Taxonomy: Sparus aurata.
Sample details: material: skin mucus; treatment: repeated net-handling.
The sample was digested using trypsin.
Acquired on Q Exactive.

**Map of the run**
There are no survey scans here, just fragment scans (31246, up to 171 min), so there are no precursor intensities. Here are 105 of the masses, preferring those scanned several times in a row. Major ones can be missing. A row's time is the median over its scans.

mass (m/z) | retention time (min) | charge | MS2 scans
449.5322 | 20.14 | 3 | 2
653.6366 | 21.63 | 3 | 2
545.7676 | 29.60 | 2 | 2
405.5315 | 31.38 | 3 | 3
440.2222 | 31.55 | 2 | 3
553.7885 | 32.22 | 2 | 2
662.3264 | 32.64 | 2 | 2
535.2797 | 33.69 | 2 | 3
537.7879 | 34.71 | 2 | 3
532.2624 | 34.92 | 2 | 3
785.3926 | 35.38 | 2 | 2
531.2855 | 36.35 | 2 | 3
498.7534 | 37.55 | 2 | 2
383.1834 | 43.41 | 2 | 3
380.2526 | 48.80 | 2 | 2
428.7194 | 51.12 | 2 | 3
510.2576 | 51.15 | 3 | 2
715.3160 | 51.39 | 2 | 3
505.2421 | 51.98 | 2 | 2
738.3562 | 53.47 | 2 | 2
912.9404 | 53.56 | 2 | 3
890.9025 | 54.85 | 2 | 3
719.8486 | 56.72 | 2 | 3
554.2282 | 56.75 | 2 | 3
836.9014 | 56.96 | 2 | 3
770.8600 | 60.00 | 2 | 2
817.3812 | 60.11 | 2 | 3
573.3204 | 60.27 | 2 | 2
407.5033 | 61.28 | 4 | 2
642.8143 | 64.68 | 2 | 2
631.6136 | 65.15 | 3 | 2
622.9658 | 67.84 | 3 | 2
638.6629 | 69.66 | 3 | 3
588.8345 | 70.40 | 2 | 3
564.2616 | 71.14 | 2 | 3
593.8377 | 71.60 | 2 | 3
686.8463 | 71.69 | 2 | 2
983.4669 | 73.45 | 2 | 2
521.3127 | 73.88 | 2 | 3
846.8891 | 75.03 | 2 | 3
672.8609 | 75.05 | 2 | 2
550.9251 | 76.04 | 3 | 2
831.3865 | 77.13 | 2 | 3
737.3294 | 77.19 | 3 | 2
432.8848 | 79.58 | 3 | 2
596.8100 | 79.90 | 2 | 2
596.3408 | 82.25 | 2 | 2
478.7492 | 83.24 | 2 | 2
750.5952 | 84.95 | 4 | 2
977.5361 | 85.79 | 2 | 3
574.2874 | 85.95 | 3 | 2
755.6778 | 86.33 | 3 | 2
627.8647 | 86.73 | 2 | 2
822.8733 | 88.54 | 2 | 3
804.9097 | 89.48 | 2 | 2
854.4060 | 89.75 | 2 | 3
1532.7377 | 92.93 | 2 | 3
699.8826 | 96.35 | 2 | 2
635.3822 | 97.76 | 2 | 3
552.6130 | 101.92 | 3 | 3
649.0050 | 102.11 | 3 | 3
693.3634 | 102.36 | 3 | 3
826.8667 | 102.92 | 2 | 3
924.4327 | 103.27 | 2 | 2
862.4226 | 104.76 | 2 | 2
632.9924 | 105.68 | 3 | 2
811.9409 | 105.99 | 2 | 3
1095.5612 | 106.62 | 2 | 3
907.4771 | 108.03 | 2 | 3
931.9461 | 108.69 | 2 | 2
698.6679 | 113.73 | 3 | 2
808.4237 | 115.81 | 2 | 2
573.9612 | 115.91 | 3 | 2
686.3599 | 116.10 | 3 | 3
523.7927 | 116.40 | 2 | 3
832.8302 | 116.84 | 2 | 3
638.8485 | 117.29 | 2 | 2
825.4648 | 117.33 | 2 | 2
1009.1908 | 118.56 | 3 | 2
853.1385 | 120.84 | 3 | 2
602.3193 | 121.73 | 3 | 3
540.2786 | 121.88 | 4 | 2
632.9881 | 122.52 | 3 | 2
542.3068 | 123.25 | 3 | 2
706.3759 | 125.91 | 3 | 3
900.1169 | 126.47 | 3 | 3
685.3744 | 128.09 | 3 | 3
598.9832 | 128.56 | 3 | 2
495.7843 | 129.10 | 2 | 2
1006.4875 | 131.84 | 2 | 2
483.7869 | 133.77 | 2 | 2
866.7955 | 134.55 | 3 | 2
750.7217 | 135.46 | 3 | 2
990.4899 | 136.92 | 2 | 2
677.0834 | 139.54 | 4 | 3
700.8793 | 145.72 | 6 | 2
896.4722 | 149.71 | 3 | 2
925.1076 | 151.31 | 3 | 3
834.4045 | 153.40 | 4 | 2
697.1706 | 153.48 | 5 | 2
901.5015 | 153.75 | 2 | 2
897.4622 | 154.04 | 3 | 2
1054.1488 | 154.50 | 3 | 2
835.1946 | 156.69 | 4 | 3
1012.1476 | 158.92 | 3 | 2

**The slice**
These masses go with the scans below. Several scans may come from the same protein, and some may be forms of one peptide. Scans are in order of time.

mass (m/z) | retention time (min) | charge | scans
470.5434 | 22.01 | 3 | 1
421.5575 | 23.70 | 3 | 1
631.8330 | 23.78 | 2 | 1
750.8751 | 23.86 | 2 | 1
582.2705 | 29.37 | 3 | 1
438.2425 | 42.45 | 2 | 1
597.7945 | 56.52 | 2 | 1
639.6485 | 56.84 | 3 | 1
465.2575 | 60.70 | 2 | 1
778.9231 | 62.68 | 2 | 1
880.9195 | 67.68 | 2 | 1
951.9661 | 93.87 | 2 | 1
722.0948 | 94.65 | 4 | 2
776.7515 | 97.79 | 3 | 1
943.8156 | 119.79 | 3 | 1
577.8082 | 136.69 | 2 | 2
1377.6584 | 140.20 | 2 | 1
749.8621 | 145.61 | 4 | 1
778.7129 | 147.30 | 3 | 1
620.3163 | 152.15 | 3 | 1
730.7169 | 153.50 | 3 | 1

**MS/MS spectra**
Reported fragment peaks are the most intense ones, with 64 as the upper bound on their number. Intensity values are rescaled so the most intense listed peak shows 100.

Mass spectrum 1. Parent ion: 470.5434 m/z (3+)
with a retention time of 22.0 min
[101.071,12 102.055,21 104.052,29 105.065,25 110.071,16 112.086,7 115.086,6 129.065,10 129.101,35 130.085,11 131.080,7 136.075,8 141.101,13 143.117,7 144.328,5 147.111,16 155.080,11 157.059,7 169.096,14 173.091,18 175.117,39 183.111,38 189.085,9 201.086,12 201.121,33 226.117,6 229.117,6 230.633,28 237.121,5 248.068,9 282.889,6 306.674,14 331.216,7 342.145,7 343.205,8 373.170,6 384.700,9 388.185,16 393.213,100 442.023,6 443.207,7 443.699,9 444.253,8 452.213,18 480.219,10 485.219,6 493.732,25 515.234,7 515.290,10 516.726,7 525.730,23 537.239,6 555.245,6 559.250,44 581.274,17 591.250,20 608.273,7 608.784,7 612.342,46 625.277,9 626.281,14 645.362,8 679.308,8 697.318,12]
First choice: EVMM(ox)QAEDERR [secure]
Peak identities:
y1	175.12
y2	331.22
y3^2	230.63
y6^2	388.19
y7^2	452.21
y8^2	525.73
y9^2	591.25
b2	229.12
y7-H2O^2	443.21
y7-NH3^2	443.70
y8-CH4SO^2	493.73
y8-H2O^2	516.73
y9-CH4SO^2	559.25
b3-H2O	342.15
a1	102.06
a2	201.12
imm Q	101.07
imm M	104.05
imm R-NH3	112.09

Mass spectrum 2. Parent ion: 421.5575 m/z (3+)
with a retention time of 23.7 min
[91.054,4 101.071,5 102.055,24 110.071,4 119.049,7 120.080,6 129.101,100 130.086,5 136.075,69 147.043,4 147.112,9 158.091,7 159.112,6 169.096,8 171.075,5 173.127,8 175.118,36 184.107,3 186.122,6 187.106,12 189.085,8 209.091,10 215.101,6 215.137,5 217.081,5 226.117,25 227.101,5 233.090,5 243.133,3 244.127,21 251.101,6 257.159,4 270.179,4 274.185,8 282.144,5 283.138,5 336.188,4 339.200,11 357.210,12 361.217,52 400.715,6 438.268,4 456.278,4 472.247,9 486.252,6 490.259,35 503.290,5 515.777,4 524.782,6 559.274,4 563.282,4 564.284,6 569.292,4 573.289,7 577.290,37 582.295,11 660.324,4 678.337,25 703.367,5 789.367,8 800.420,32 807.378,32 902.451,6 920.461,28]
First choice: VDKLETSESVR [secure]
Peak identities:
y1	175.12
y2	274.19
y3	361.22
y4	490.26
y5	577.29
y6	678.34
y7	807.38
y8	920.46
y9^2	524.78
y10^2	582.30
b2	215.10
b4	456.28
y1-NH3	158.09
y2-NH3	257.16
y4-H2O	472.25
y5-H2O	559.27
y6-H2O	660.32
y7-H2O	789.37
y9-H2O^2	515.78
y10-H2O^2	573.29
b4-H2O	438.27
a2	187.11
internal TS-H2O	171.08
internal TS	189.09
internal LE-CO	215.14
internal SE	217.08
internal LE	243.13
internal DK	244.13
internal DKL	357.21
internal DKLE	486.25
imm E	102.06

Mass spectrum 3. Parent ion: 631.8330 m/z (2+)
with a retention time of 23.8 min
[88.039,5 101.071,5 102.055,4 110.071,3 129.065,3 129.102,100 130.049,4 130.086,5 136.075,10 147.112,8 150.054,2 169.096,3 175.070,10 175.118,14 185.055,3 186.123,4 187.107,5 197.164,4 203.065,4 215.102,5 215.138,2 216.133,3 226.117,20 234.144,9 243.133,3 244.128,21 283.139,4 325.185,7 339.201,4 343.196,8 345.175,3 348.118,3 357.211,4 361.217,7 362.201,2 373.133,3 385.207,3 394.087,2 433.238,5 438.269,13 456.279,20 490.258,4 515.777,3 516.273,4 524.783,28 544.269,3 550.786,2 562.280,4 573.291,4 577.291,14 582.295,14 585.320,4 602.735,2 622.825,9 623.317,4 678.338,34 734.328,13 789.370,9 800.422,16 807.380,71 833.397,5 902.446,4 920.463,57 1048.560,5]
Same neutral mass as scan 2, in a different charge state and at about the same time. Shared peaks include scan 2's y3, y4, y5, y6, y7, y8, y9^2 and y10^2.
First choice: VDKLETSESVR [secure]
Peak identities:
y1	175.12
y3	361.22
y4	490.26
y5	577.29
y6	678.34
y7	807.38
y8	920.46
y9	1048.56
y9^2	524.78
y10^2	582.30
b2	215.10
b3	343.20
b4	456.28
b5	585.32
b8	902.45
y7-H2O	789.37
y9-H2O^2	515.78
y9-NH3^2	516.27
y10-H2O^2	573.29
b3-H2O	325.19
b4-H2O	438.27
a2	187.11
prec-H2O^2	622.83
prec-NH3^2	623.32
internal LE-CO	215.14
internal DK-CO	216.13
internal LE	243.13
internal DK	244.13
internal DKL	357.21
imm D	88.04
imm E	102.06

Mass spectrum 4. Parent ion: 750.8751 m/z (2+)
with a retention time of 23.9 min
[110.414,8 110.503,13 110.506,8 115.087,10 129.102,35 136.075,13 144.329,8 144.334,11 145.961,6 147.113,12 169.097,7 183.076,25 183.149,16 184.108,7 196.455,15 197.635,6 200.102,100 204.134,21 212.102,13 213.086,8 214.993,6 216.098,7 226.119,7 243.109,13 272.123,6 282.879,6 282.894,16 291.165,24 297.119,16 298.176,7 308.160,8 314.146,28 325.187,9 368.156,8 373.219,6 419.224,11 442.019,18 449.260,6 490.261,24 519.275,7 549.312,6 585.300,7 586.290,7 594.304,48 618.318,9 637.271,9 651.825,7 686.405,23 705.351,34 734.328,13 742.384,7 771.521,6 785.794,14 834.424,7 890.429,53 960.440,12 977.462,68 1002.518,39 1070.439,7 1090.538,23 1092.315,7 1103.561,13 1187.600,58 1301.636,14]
First choice: AQNPLSGQSQAQSGK [secure]
Peak identities:
y1	147.11
y2	204.13
y3	291.17
y4	419.22
y5	490.26
y6	618.32
y7	705.35
y9	890.43
y10	977.46
y11	1090.54
y12	1187.60
y12^2	594.30
y13	1301.64
b2	200.10
b3	314.15
y1-H2O	129.10
y10-NH3	960.44
y12-H2O^2	585.30
b2-NH3	183.08
b3-NH3	297.12
internal NP-CO	184.11
internal NP	212.10
internal QS	216.10
internal QN	243.11
internal PLS	298.18
internal NPL	325.19

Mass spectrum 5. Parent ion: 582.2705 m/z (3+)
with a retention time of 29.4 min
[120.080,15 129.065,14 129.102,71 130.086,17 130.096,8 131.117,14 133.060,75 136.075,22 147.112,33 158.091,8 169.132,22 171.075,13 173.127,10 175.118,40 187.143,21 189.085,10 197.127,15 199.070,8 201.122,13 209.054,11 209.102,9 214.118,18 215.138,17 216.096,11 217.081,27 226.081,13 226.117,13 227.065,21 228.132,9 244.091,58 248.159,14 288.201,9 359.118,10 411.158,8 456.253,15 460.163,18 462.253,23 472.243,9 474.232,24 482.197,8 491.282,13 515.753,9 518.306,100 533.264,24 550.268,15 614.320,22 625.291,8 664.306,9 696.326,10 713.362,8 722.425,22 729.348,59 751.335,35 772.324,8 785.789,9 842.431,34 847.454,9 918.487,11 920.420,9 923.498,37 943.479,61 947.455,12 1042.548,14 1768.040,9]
First choice: DQTDDQVTIDSAHATK [secure]
Peak identities:
y1	147.11
y2	248.16
y4	456.25
y6	614.32
y7	729.35
y8	842.43
y9	943.48
y9^2	472.24
y10	1042.55
b2	244.09
b4	460.16
y1-H2O	129.10
y1-NH3	130.09
b2-H2O	226.08
b2-NH3	227.07
a2	216.10
internal DDQ	359.12
internal DSAH	411.16

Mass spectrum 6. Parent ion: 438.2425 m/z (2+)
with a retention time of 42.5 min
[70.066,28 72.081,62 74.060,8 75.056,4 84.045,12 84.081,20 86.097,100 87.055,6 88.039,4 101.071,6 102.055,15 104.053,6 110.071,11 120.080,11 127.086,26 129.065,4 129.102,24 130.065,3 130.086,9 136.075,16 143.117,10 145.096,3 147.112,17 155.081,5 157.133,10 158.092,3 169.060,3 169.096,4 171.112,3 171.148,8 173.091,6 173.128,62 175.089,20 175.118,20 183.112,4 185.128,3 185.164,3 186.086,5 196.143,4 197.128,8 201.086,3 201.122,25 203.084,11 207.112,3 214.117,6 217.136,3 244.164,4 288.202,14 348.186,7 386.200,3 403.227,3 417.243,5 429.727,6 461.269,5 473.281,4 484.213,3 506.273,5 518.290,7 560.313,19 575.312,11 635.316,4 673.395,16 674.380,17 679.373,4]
First choice: AMLSANIR [favoured]
Peak identities:
y1	175.12
y2	288.20
y4	473.28
y5	560.31
y6	673.40
b2	203.08
y1-NH3	158.09
a2	175.09
prec-NH3^2	429.73
internal LSAN	386.20
imm L/I	86.10
imm N	87.06
imm M	104.05

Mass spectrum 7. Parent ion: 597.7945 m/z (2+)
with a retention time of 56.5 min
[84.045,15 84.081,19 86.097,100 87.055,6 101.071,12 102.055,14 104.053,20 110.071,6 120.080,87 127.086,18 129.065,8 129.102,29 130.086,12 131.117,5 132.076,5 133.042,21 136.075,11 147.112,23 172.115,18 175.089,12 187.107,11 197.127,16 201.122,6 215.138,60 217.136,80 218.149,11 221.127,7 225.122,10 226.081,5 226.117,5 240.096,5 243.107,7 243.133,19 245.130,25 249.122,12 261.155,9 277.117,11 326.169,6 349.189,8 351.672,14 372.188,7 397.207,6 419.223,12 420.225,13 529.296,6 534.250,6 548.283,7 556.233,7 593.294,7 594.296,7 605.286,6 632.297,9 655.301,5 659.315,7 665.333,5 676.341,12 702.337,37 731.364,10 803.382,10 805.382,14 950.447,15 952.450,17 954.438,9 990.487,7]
First choice: MIFTPADGSAGK [secure]
Peak identities:
y1	147.11
y5	419.22
y6	534.25
y7	605.29
y8	702.34
y8^2	351.67
y9	803.38
y10	950.45
b2	245.13
y1-H2O	129.10
y1-NH3	130.09
y2-NH3	187.11
a2	217.14
internal AG-CO	101.07
internal AG	129.07
internal FT-CO	221.13
internal FT	249.12
imm K-NH3	84.08
imm L/I	86.10
imm M	104.05
imm F	120.08
Another precursor seems to contribute: ELFEQQAMAK [z=2] - y2 218.15, b2 243.13, y3 349.19, y4 420.23, y5 548.28, y6 676.34, y7 805.38, y8 952.45

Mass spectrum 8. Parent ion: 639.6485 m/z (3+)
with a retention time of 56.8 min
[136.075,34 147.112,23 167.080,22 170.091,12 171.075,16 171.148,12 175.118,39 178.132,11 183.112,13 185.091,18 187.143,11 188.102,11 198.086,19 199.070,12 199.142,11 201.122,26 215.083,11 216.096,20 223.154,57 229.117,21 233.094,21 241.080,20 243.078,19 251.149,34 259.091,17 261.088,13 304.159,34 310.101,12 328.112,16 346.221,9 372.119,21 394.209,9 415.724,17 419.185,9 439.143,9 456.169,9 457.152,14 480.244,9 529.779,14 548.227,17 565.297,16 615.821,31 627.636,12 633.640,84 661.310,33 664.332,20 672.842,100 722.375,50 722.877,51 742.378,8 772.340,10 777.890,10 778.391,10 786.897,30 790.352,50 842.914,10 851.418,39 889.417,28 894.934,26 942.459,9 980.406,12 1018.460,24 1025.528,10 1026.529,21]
First choice: QSEEVNTAVEAGEEIRR [secure]
Peak identities:
y1	175.12
y7^2	415.72
y8^2	480.24
y9^2	529.78
y10^2	565.30
y11^2	615.82
y12^2	672.84
y13^2	722.38
y14^2	786.90
y15^2	851.42
y16^2	894.93
b2	216.10
y6-NH3	742.38
y8-NH3	942.46
y12-NH3^2	664.33
y14-H2O^2	777.89
b2-H2O	198.09
b2-NH3	199.07
b3-NH3	328.11
b4-H2O	456.17
b4-NH3	457.15
a2	188.10
prec-H2O^3	633.64
internal EV-CO	201.12
internal EV	229.12
internal EE-H2O	241.08
internal EE	259.09
y13^2 13C	722.88
y14-H2O^2 13C	778.39
Another precursor seems to contribute: EMEVELEDER [z=2] - b2 261.09, y2 304.16, y3 419.19, y4 548.23, y5 661.31, y6 790.35, y7 889.42, y8 1018.46

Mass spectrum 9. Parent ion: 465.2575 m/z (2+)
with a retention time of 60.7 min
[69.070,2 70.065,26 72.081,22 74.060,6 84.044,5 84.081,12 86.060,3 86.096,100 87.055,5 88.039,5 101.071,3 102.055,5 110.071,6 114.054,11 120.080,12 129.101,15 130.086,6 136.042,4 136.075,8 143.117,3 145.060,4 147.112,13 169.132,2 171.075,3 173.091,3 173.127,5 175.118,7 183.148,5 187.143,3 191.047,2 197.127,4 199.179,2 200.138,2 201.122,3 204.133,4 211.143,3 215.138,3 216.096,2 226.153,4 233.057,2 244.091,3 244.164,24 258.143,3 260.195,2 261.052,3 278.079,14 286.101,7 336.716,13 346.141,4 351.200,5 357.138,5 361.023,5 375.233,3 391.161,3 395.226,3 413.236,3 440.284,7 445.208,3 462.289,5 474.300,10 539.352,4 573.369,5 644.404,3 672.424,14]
First choice: (ac)-AGDAVVTVR [secure]
Peak identities:
y1	175.12
y3	375.23
y4	474.30
y5	573.37
y6	644.40
b1	114.05
b2	171.08
b3	286.10
b4	357.14
a1	86.06
imm V	72.08
imm T	74.06
imm D	88.04

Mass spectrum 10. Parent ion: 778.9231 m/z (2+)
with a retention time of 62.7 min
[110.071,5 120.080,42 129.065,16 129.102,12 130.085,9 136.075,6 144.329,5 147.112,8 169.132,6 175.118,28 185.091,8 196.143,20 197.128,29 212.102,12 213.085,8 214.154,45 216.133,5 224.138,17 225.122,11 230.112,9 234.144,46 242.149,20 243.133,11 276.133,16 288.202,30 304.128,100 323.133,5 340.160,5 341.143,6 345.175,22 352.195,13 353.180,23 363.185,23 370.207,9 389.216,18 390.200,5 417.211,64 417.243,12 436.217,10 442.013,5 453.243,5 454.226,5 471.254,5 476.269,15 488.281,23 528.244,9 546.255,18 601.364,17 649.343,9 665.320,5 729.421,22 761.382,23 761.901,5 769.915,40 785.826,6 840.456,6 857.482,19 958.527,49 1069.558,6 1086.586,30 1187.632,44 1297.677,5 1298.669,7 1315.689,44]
First choice: QIQTQTQQLAELR [secure]
Peak identities:
y1	175.12
y2	288.20
y3	417.24
y4	488.28
y5	601.36
y6	729.42
y7	857.48
y8	958.53
y9	1086.59
y10	1187.63
y11	1315.69
b2	242.15
b3	370.21
b4	471.25
b9	1069.56
y7-NH3	840.46
y11-H2O	1297.68
y11-NH3	1298.67
y11-H2O^2	649.34
b2-H2O	224.14
b2-NH3	225.12
b3-H2O	352.20
b3-NH3	353.18
b4-H2O	453.24
b4-NH3	454.23
a2	214.15
prec-H2O^2	769.92
internal QT-H2O	212.10
internal QT	230.11
internal EL	243.13

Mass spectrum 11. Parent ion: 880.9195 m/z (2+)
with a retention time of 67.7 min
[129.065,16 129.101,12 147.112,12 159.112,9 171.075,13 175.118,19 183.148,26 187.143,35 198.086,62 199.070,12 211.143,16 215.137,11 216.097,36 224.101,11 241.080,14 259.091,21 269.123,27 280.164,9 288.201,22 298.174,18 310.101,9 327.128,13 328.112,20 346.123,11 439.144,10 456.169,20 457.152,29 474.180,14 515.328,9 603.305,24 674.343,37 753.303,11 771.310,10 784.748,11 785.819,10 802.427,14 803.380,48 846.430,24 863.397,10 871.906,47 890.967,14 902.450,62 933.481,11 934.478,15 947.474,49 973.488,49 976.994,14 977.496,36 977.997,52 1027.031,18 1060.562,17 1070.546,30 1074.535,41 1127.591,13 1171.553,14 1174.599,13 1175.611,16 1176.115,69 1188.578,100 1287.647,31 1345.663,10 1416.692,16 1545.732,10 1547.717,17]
First choice: QSEEVNTAVEAGEEIR [secure]
Peak identities:
y1	175.12
y2	288.20
y5	603.31
y6	674.34
y7	803.38
y8	902.45
y9	973.49
y10	1074.54
y11	1188.58
y12	1287.65
y13	1416.69
y14	1545.73
b2	216.10
b4	474.18
y11-NH3	1171.55
b2-H2O	198.09
b2-NH3	199.07
b3-H2O	327.13
b3-NH3	328.11
b4-H2O	456.17
b4-NH3	457.15
b7-NH3	771.31
prec-H2O^2	871.91
internal AG	129.07
internal EE-H2O	241.08
internal EE	259.09
internal SEE	346.12
Another precursor seems to contribute: TIDSGNNLTTDDIVQR [z=2] - b2 215.14, y4 515.33, y7 846.43, y8 947.47, y9 1060.56, y10 1174.60, y12 1345.66, y14 1547.72

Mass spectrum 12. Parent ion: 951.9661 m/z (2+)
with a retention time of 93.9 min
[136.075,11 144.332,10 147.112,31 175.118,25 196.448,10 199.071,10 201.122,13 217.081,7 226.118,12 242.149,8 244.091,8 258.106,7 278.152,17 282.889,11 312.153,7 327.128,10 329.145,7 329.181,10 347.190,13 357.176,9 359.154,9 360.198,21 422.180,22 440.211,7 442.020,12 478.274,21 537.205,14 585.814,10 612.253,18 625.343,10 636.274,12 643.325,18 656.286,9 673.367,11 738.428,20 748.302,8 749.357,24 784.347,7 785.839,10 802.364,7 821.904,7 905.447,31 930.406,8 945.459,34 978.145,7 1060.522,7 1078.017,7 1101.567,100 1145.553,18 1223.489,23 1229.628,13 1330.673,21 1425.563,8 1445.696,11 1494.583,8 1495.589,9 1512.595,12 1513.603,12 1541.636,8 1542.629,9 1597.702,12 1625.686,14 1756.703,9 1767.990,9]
First choice: ESLQDTQPVGVLVDSC(cam)R [secure]
Peak identities:
y1	175.12
y3	422.18
y4	537.21
y5	636.27
y6	749.36
y8	905.45
y10	1101.57
y11	1229.63
y12	1330.67
y13	1445.70
b2	217.08
b2-H2O	199.07
b3-H2O	312.15
b4-H2O	440.21
b6-H2O	656.29
b7-H2O	784.35
internal SLQ	329.18
internal LQD	357.18
Another precursor seems to contribute: MAEQAERYEDMASLMK [z=2] - y1 147.11, y2 278.15, b10 1223.49, b12 1425.56, b13 1512.60, b14 1625.69

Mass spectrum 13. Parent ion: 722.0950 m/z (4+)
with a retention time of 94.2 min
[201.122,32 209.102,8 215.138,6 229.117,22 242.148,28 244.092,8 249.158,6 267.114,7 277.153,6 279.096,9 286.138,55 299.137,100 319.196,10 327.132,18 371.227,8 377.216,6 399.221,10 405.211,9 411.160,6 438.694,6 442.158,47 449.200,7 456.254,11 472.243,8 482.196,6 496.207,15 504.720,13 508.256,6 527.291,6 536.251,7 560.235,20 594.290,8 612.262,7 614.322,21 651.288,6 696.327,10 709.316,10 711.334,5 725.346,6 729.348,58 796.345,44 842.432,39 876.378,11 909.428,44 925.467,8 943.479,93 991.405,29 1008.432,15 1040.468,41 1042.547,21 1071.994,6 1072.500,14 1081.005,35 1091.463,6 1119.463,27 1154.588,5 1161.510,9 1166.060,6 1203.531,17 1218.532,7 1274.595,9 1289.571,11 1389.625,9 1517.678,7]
Relative to scan 5, this peptide measures about 1140.56 Da heavier. Shared peaks include scan 5's y4, y6, y7, y8, y9, y9^2 and y10.
First choice: YYDLGLPYRDQTDDQVTIDSAHATK [secure]
Peak identities:
y3	319.20
y4	456.25
y5	527.29
y6	614.32
y7	729.35
y8	842.43
y9	943.48
y9^2	472.24
y10	1042.55
y19^2	1081.01
y21^2	1166.06
b2	327.13
b3	442.16
b5	612.26
b6	725.35
y7-H2O	711.33
y9-H2O	925.47
y19-H2O^2	1071.99
y19-NH3^2	1072.50
a2	299.14
internal VT	201.12
internal AH	209.10
internal TI	215.14
internal DL	229.12
internal DQ	244.09
internal YD	279.10
internal DLG	286.14
internal DLGL	399.22
internal DSAH	411.16
internal YDLG	449.20
Another precursor seems to contribute: GALYMISDASGTMK [z=2] - b3 242.15, b4 405.21, b5 536.25, y6 594.29, y7 709.32, y8 796.35, y9 909.43, y10 1040.47, y11 1203.53

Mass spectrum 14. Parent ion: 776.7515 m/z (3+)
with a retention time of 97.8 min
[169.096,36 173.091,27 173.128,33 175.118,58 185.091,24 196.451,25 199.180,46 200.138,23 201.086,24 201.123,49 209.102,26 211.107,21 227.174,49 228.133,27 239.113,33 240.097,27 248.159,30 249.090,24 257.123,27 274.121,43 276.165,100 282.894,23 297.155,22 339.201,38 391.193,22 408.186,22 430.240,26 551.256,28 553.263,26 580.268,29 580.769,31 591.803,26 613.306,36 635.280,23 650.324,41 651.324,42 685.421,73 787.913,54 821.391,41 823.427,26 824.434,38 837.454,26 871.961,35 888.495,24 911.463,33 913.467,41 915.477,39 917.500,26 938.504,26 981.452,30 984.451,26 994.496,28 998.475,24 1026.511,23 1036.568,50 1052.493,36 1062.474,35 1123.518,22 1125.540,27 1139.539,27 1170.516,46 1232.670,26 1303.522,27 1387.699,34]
First choice: QQPAAGPPIGSHNQFIPLQVTK [probable]
Peak identities:
y2	248.16
y6	685.42
y16^2	888.50
y20^2	1036.57
b2	257.12
b6	553.26
b7	650.32
b2-H2O	239.11
b2-NH3	240.10
b4-NH3	408.19

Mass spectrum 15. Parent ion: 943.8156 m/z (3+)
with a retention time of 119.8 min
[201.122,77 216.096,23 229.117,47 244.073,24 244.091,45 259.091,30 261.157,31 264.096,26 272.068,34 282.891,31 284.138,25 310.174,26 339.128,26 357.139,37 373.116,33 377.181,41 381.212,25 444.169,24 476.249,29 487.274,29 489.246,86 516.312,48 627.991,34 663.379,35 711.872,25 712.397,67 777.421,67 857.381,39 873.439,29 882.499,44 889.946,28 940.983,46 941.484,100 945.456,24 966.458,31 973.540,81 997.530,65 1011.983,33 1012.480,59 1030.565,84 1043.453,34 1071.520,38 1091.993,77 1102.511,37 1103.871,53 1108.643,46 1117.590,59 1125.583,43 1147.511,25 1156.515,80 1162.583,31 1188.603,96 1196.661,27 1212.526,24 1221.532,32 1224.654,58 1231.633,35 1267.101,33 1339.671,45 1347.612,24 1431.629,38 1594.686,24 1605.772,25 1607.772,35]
First choice: EVDRIVGLDQVSTGENSGPVNFGAAGLK [probable]
Peak identities:
y6	516.31
y7	663.38
y8	777.42
y10	973.54
y10^2	487.27
y11	1030.57
y12	1117.59
y13	1231.63
y17	1605.77
b2	229.12
b6	712.40
b8	882.50
b9	997.53
b10	1125.58
b11	1224.65
a2	201.12
a11	1196.66

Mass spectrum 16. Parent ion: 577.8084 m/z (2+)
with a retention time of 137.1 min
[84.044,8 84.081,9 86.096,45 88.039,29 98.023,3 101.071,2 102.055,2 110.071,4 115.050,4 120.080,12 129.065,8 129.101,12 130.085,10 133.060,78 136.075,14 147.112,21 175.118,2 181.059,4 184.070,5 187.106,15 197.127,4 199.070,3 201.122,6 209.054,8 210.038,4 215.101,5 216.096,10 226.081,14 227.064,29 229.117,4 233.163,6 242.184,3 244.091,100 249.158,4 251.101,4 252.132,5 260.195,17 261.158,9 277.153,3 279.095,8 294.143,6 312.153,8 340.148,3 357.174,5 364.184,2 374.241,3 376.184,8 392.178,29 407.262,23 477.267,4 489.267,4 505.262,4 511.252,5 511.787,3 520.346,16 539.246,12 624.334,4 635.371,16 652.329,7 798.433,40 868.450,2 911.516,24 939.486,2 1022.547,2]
First choice: DQIYDIFLK [secure]
Peak identities:
y1	147.11
y2	260.20
y3	407.26
y4	520.35
y5	635.37
y6	798.43
y7	911.52
b2	244.09
b3	357.17
y1-H2O	129.10
y1-NH3	130.09
y2-H2O	242.18
y8-NH3	1022.55
b2-H2O	226.08
b2-NH3	227.06
b3-NH3	340.15
a1	88.04
a2	216.10
internal DI-CO	201.12
internal DI	229.12
internal IF-CO	233.16
internal IY-CO	249.16
internal YD-CO	251.10
internal IF	261.16
internal IY	277.15
internal YD	279.10
internal IFL	374.24
internal DIF	376.18
internal IYD	392.18
internal DIFL	489.27
internal IYDI	505.26
internal YDIF	539.25
imm Q-NH3	84.04
imm K-NH3	84.08
imm L/I	86.10
imm Q	101.07
imm F	120.08
imm Y	136.08

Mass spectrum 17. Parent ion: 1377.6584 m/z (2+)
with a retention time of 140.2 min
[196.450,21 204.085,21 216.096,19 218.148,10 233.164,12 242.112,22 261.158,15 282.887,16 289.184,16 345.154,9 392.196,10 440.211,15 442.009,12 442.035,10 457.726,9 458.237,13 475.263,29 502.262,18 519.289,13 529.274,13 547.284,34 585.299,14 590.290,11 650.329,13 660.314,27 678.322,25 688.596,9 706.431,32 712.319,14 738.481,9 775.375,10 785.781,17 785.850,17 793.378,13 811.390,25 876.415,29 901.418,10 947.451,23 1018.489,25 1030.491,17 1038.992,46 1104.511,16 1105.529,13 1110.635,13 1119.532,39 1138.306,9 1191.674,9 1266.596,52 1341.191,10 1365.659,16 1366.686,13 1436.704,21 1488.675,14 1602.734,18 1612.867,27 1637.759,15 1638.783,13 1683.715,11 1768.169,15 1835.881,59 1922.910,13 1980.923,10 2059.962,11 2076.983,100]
First choice: FLASGAMPGSPTSNAVFTAASQADWAAK [secure]
Peak identities:
y2	218.15
y3	289.18
y4	475.26
y5	590.29
y8	876.42
y9	947.45
y10	1018.49
y11	1119.53
y12	1266.60
y13	1365.66
y14	1436.70
y18	1835.88
y19	1922.91
y21	2076.98
y21^2	1038.99
y22^2	1104.51
b2	261.16
b6	547.28
b7	678.32
b8	775.38
y21-NH3	2059.96
b5-H2O	458.24
b6-H2O	529.27
b7-H2O	660.31
b10-H2O	901.42
a2	233.16
a6	519.29
a7	650.33
internal SQ	216.10
internal PGS	242.11
internal PGSPT	440.21

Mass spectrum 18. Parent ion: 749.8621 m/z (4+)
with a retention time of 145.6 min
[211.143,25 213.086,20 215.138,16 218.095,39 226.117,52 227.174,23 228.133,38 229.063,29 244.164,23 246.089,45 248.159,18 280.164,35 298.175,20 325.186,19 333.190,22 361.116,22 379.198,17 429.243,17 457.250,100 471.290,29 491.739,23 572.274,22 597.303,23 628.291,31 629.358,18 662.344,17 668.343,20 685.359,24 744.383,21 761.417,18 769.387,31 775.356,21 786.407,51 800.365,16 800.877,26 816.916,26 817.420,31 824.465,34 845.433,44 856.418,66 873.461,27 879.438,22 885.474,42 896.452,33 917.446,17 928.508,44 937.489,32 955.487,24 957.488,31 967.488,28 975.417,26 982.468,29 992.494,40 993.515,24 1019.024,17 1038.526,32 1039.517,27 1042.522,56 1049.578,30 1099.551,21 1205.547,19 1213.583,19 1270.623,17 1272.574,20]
First choice: NMDPLNDNVASLLHQSSDHFVSELWK [probable]
Peak identities:
y2	333.19
y5	662.34
y6	761.42
y17^2	992.49
y21^2	1213.58
y23^3	879.44
b2	246.09
b3	361.12
y3-NH3	429.24
y6-NH3	744.38
y9-NH3^2	572.27
b2-NH3	229.06
a2	218.10

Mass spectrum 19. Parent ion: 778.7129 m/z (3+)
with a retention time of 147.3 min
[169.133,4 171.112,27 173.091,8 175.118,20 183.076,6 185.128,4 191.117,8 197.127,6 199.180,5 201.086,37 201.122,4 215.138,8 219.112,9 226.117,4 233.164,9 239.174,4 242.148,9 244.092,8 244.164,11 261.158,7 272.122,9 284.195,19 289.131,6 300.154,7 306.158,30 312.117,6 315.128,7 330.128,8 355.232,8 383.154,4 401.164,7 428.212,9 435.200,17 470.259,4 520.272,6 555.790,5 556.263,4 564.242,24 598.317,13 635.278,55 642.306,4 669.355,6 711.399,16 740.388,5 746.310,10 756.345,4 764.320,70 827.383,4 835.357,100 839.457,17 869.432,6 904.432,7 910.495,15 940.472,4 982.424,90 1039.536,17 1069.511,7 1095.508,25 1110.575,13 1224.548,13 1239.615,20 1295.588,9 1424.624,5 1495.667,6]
First choice: AVLADQLQAEAELFAEAEEMR [secure]
Peak identities:
y1	175.12
y2	306.16
y3	435.20
y4	564.24
y5	635.28
y6	764.32
y7	835.36
y8	982.42
y9	1095.51
y10	1224.55
y11	1295.59
y12	1424.62
y13	1495.67
b2	171.11
b3	284.20
b4	355.23
b5	470.26
b6	598.32
b7	711.40
b8	839.46
b9	910.50
b10	1039.54
b11	1110.58
b12	1239.62
y2-NH3	289.13
y6-H2O	746.31
internal AE-CO	173.09
internal AE-H2O	183.08
internal LA	185.13
internal FA-CO	191.12
internal AE	201.09
internal FA	219.11
internal LF-CO	233.16
internal QL	242.15
internal DQ	244.09
internal LF	261.16
internal AEA	272.12
internal LAD	300.15
internal EAE-H2O	312.12
internal ADQ	315.13
internal EAE	330.13
internal AEAE	401.16
internal LADQ	428.21

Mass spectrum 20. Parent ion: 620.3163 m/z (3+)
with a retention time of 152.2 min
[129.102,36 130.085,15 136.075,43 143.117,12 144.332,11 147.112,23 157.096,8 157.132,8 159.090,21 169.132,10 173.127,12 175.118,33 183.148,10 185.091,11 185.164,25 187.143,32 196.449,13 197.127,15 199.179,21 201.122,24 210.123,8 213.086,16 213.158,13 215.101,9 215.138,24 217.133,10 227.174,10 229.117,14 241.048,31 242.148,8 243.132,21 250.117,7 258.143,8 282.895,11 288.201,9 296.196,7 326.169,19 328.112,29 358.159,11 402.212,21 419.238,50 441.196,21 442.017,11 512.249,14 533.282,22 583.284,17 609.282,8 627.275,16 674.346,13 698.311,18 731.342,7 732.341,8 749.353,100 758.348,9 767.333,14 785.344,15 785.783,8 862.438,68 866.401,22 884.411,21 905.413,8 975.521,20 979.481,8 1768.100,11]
First choice: DPDLWASVLLESNPFR [secure]
Peak identities:
y1	175.12
y3	419.24
y3^2	210.12
y4	533.28
y6	749.35
y7	862.44
y8	975.52
b2	213.09
b3	328.11
b4	441.20
b5	627.28
b6	698.31
b7	785.34
b8	884.41
y3-NH3	402.21
y6-H2O	731.34
b7-H2O	767.33
b8-H2O	866.40
b9-H2O	979.48
a2	185.09
internal VL-CO	185.16
internal LL-CO	199.18
internal DL-CO	201.12
internal VL	213.16
internal LE-CO	215.14
internal LL	227.17
internal DL	229.12
internal LE	243.13
internal ASV	258.14
internal PDL	326.17
internal PDLW	512.25
internal PDLWA	583.28
imm W	159.09

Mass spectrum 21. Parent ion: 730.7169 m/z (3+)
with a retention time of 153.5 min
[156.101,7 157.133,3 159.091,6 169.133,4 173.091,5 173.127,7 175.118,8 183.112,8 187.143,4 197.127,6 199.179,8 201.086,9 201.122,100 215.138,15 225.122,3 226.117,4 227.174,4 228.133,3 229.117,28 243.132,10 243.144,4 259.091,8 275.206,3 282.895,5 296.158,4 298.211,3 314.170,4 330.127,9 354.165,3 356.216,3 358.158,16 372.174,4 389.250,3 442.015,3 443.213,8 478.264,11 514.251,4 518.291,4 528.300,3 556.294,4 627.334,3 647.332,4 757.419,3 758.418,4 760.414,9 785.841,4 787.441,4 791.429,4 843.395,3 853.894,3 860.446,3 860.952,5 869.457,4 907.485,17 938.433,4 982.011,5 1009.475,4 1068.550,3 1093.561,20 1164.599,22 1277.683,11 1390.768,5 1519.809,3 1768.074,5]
First choice: DIELAEELLAWFLEENKK [secure]
Peak identities:
y2	275.21
y3	389.25
y4	518.29
y5	647.33
y6	760.41
y7	907.49
y8	1093.56
y9	1164.60
y10	1277.68
y11	1390.77
y12	1519.81
y14^2	860.45
b2	229.12
b3	358.16
a2	201.12
internal AE-CO	173.09
internal LL-CO	199.18
internal AE	201.09
internal IE-CO	215.14
internal IE-H2O	225.12
internal LL	227.17
internal IE	243.13
internal NK	243.14
internal EE	259.09
internal ELA-H2O	296.16
internal LLA	298.21
internal ELA	314.17
internal AEE	330.13
internal EEL-H2O	354.17
internal IEL	356.22
internal EEL	372.17
internal ELAE	443.21
imm W	159.09
y14^2 13C	860.95

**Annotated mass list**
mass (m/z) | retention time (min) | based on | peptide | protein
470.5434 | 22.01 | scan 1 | EVMM(ox)QAEDERR | myh14
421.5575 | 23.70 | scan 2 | VDKLETSESVR | cltca
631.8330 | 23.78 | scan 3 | VDKLETSESVR | cltca
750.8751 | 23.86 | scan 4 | AQNPLSGQSQAQSGK | XRN1
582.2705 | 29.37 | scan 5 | DQTDDQVTIDSAHATK | IDH2
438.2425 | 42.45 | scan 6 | AMLSANIR (uncertain) | cltca, if the peptide is right
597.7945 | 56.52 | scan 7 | MIFTPADGSAGK | IDH2
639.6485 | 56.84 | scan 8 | QSEEVNTAVEAGEEIRR | myh14
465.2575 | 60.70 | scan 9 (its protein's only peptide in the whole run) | (ac)-AGDAVVTVR | c9h2orf76 (rests on one peptide)
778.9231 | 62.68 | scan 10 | QIQTQTQQLAELR | myh14
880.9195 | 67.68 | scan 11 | QSEEVNTAVEAGEEIR | myh14
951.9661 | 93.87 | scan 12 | ESLQDTQPVGVLVDSC(cam)R | NAT10
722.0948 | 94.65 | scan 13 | YYDLGLPYRDQTDDQVTIDSAHATK | IDH2
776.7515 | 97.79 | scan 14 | QQPAAGPPIGSHNQFIPLQVTK | XRN1
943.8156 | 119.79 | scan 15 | EVDRIVGLDQVSTGENSGPVNFGAAGLK | a variant or close relative of myh14
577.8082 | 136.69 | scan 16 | DQIYDIFLK | RNA helicase (A0A671XKQ0)
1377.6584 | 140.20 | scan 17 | FLASGAMPGSPTSNAVFTAASQADWAAK | myh14
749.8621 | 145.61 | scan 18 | NMDPLNDNVASLLHQSSDHFVSELWK | myh14
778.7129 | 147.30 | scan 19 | AVLADQLQAEAELFAEAEEMR | myh14
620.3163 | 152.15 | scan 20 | DPDLWASVLLESNPFR | cltca
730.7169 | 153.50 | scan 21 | DIELAEELLAWFLEENKK | cltca

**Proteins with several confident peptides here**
- Scans 1, 8, 10, 11, 15, 17, 18 and 19: 8 peptides of Myosin-10-like (myh14, A0A671X426) or of its close relatives.
- Scans 2, 3, 20 and 21: 3 peptides of Clathrin heavy chain (cltca, A0A671V0B5). These scans cover residues 957-972, 1551-1568 and 1622-1632 of its 1690 residues. Scan 6 may belong here too.
- Scans 4 and 14: 2 peptides of 5'-3' exoribonuclease 1 (XRN1, A0A671WIT7). These scans cover residues 1525-1546 and 1576-1590 of its 1658 residues.
- Scans 5, 7 and 13: 3 peptides of Isocitrate dehydrogenase [NADP] (IDH2, A0A671XGY4). These scans cover residues 81-105 and 194-205 of its 451 residues.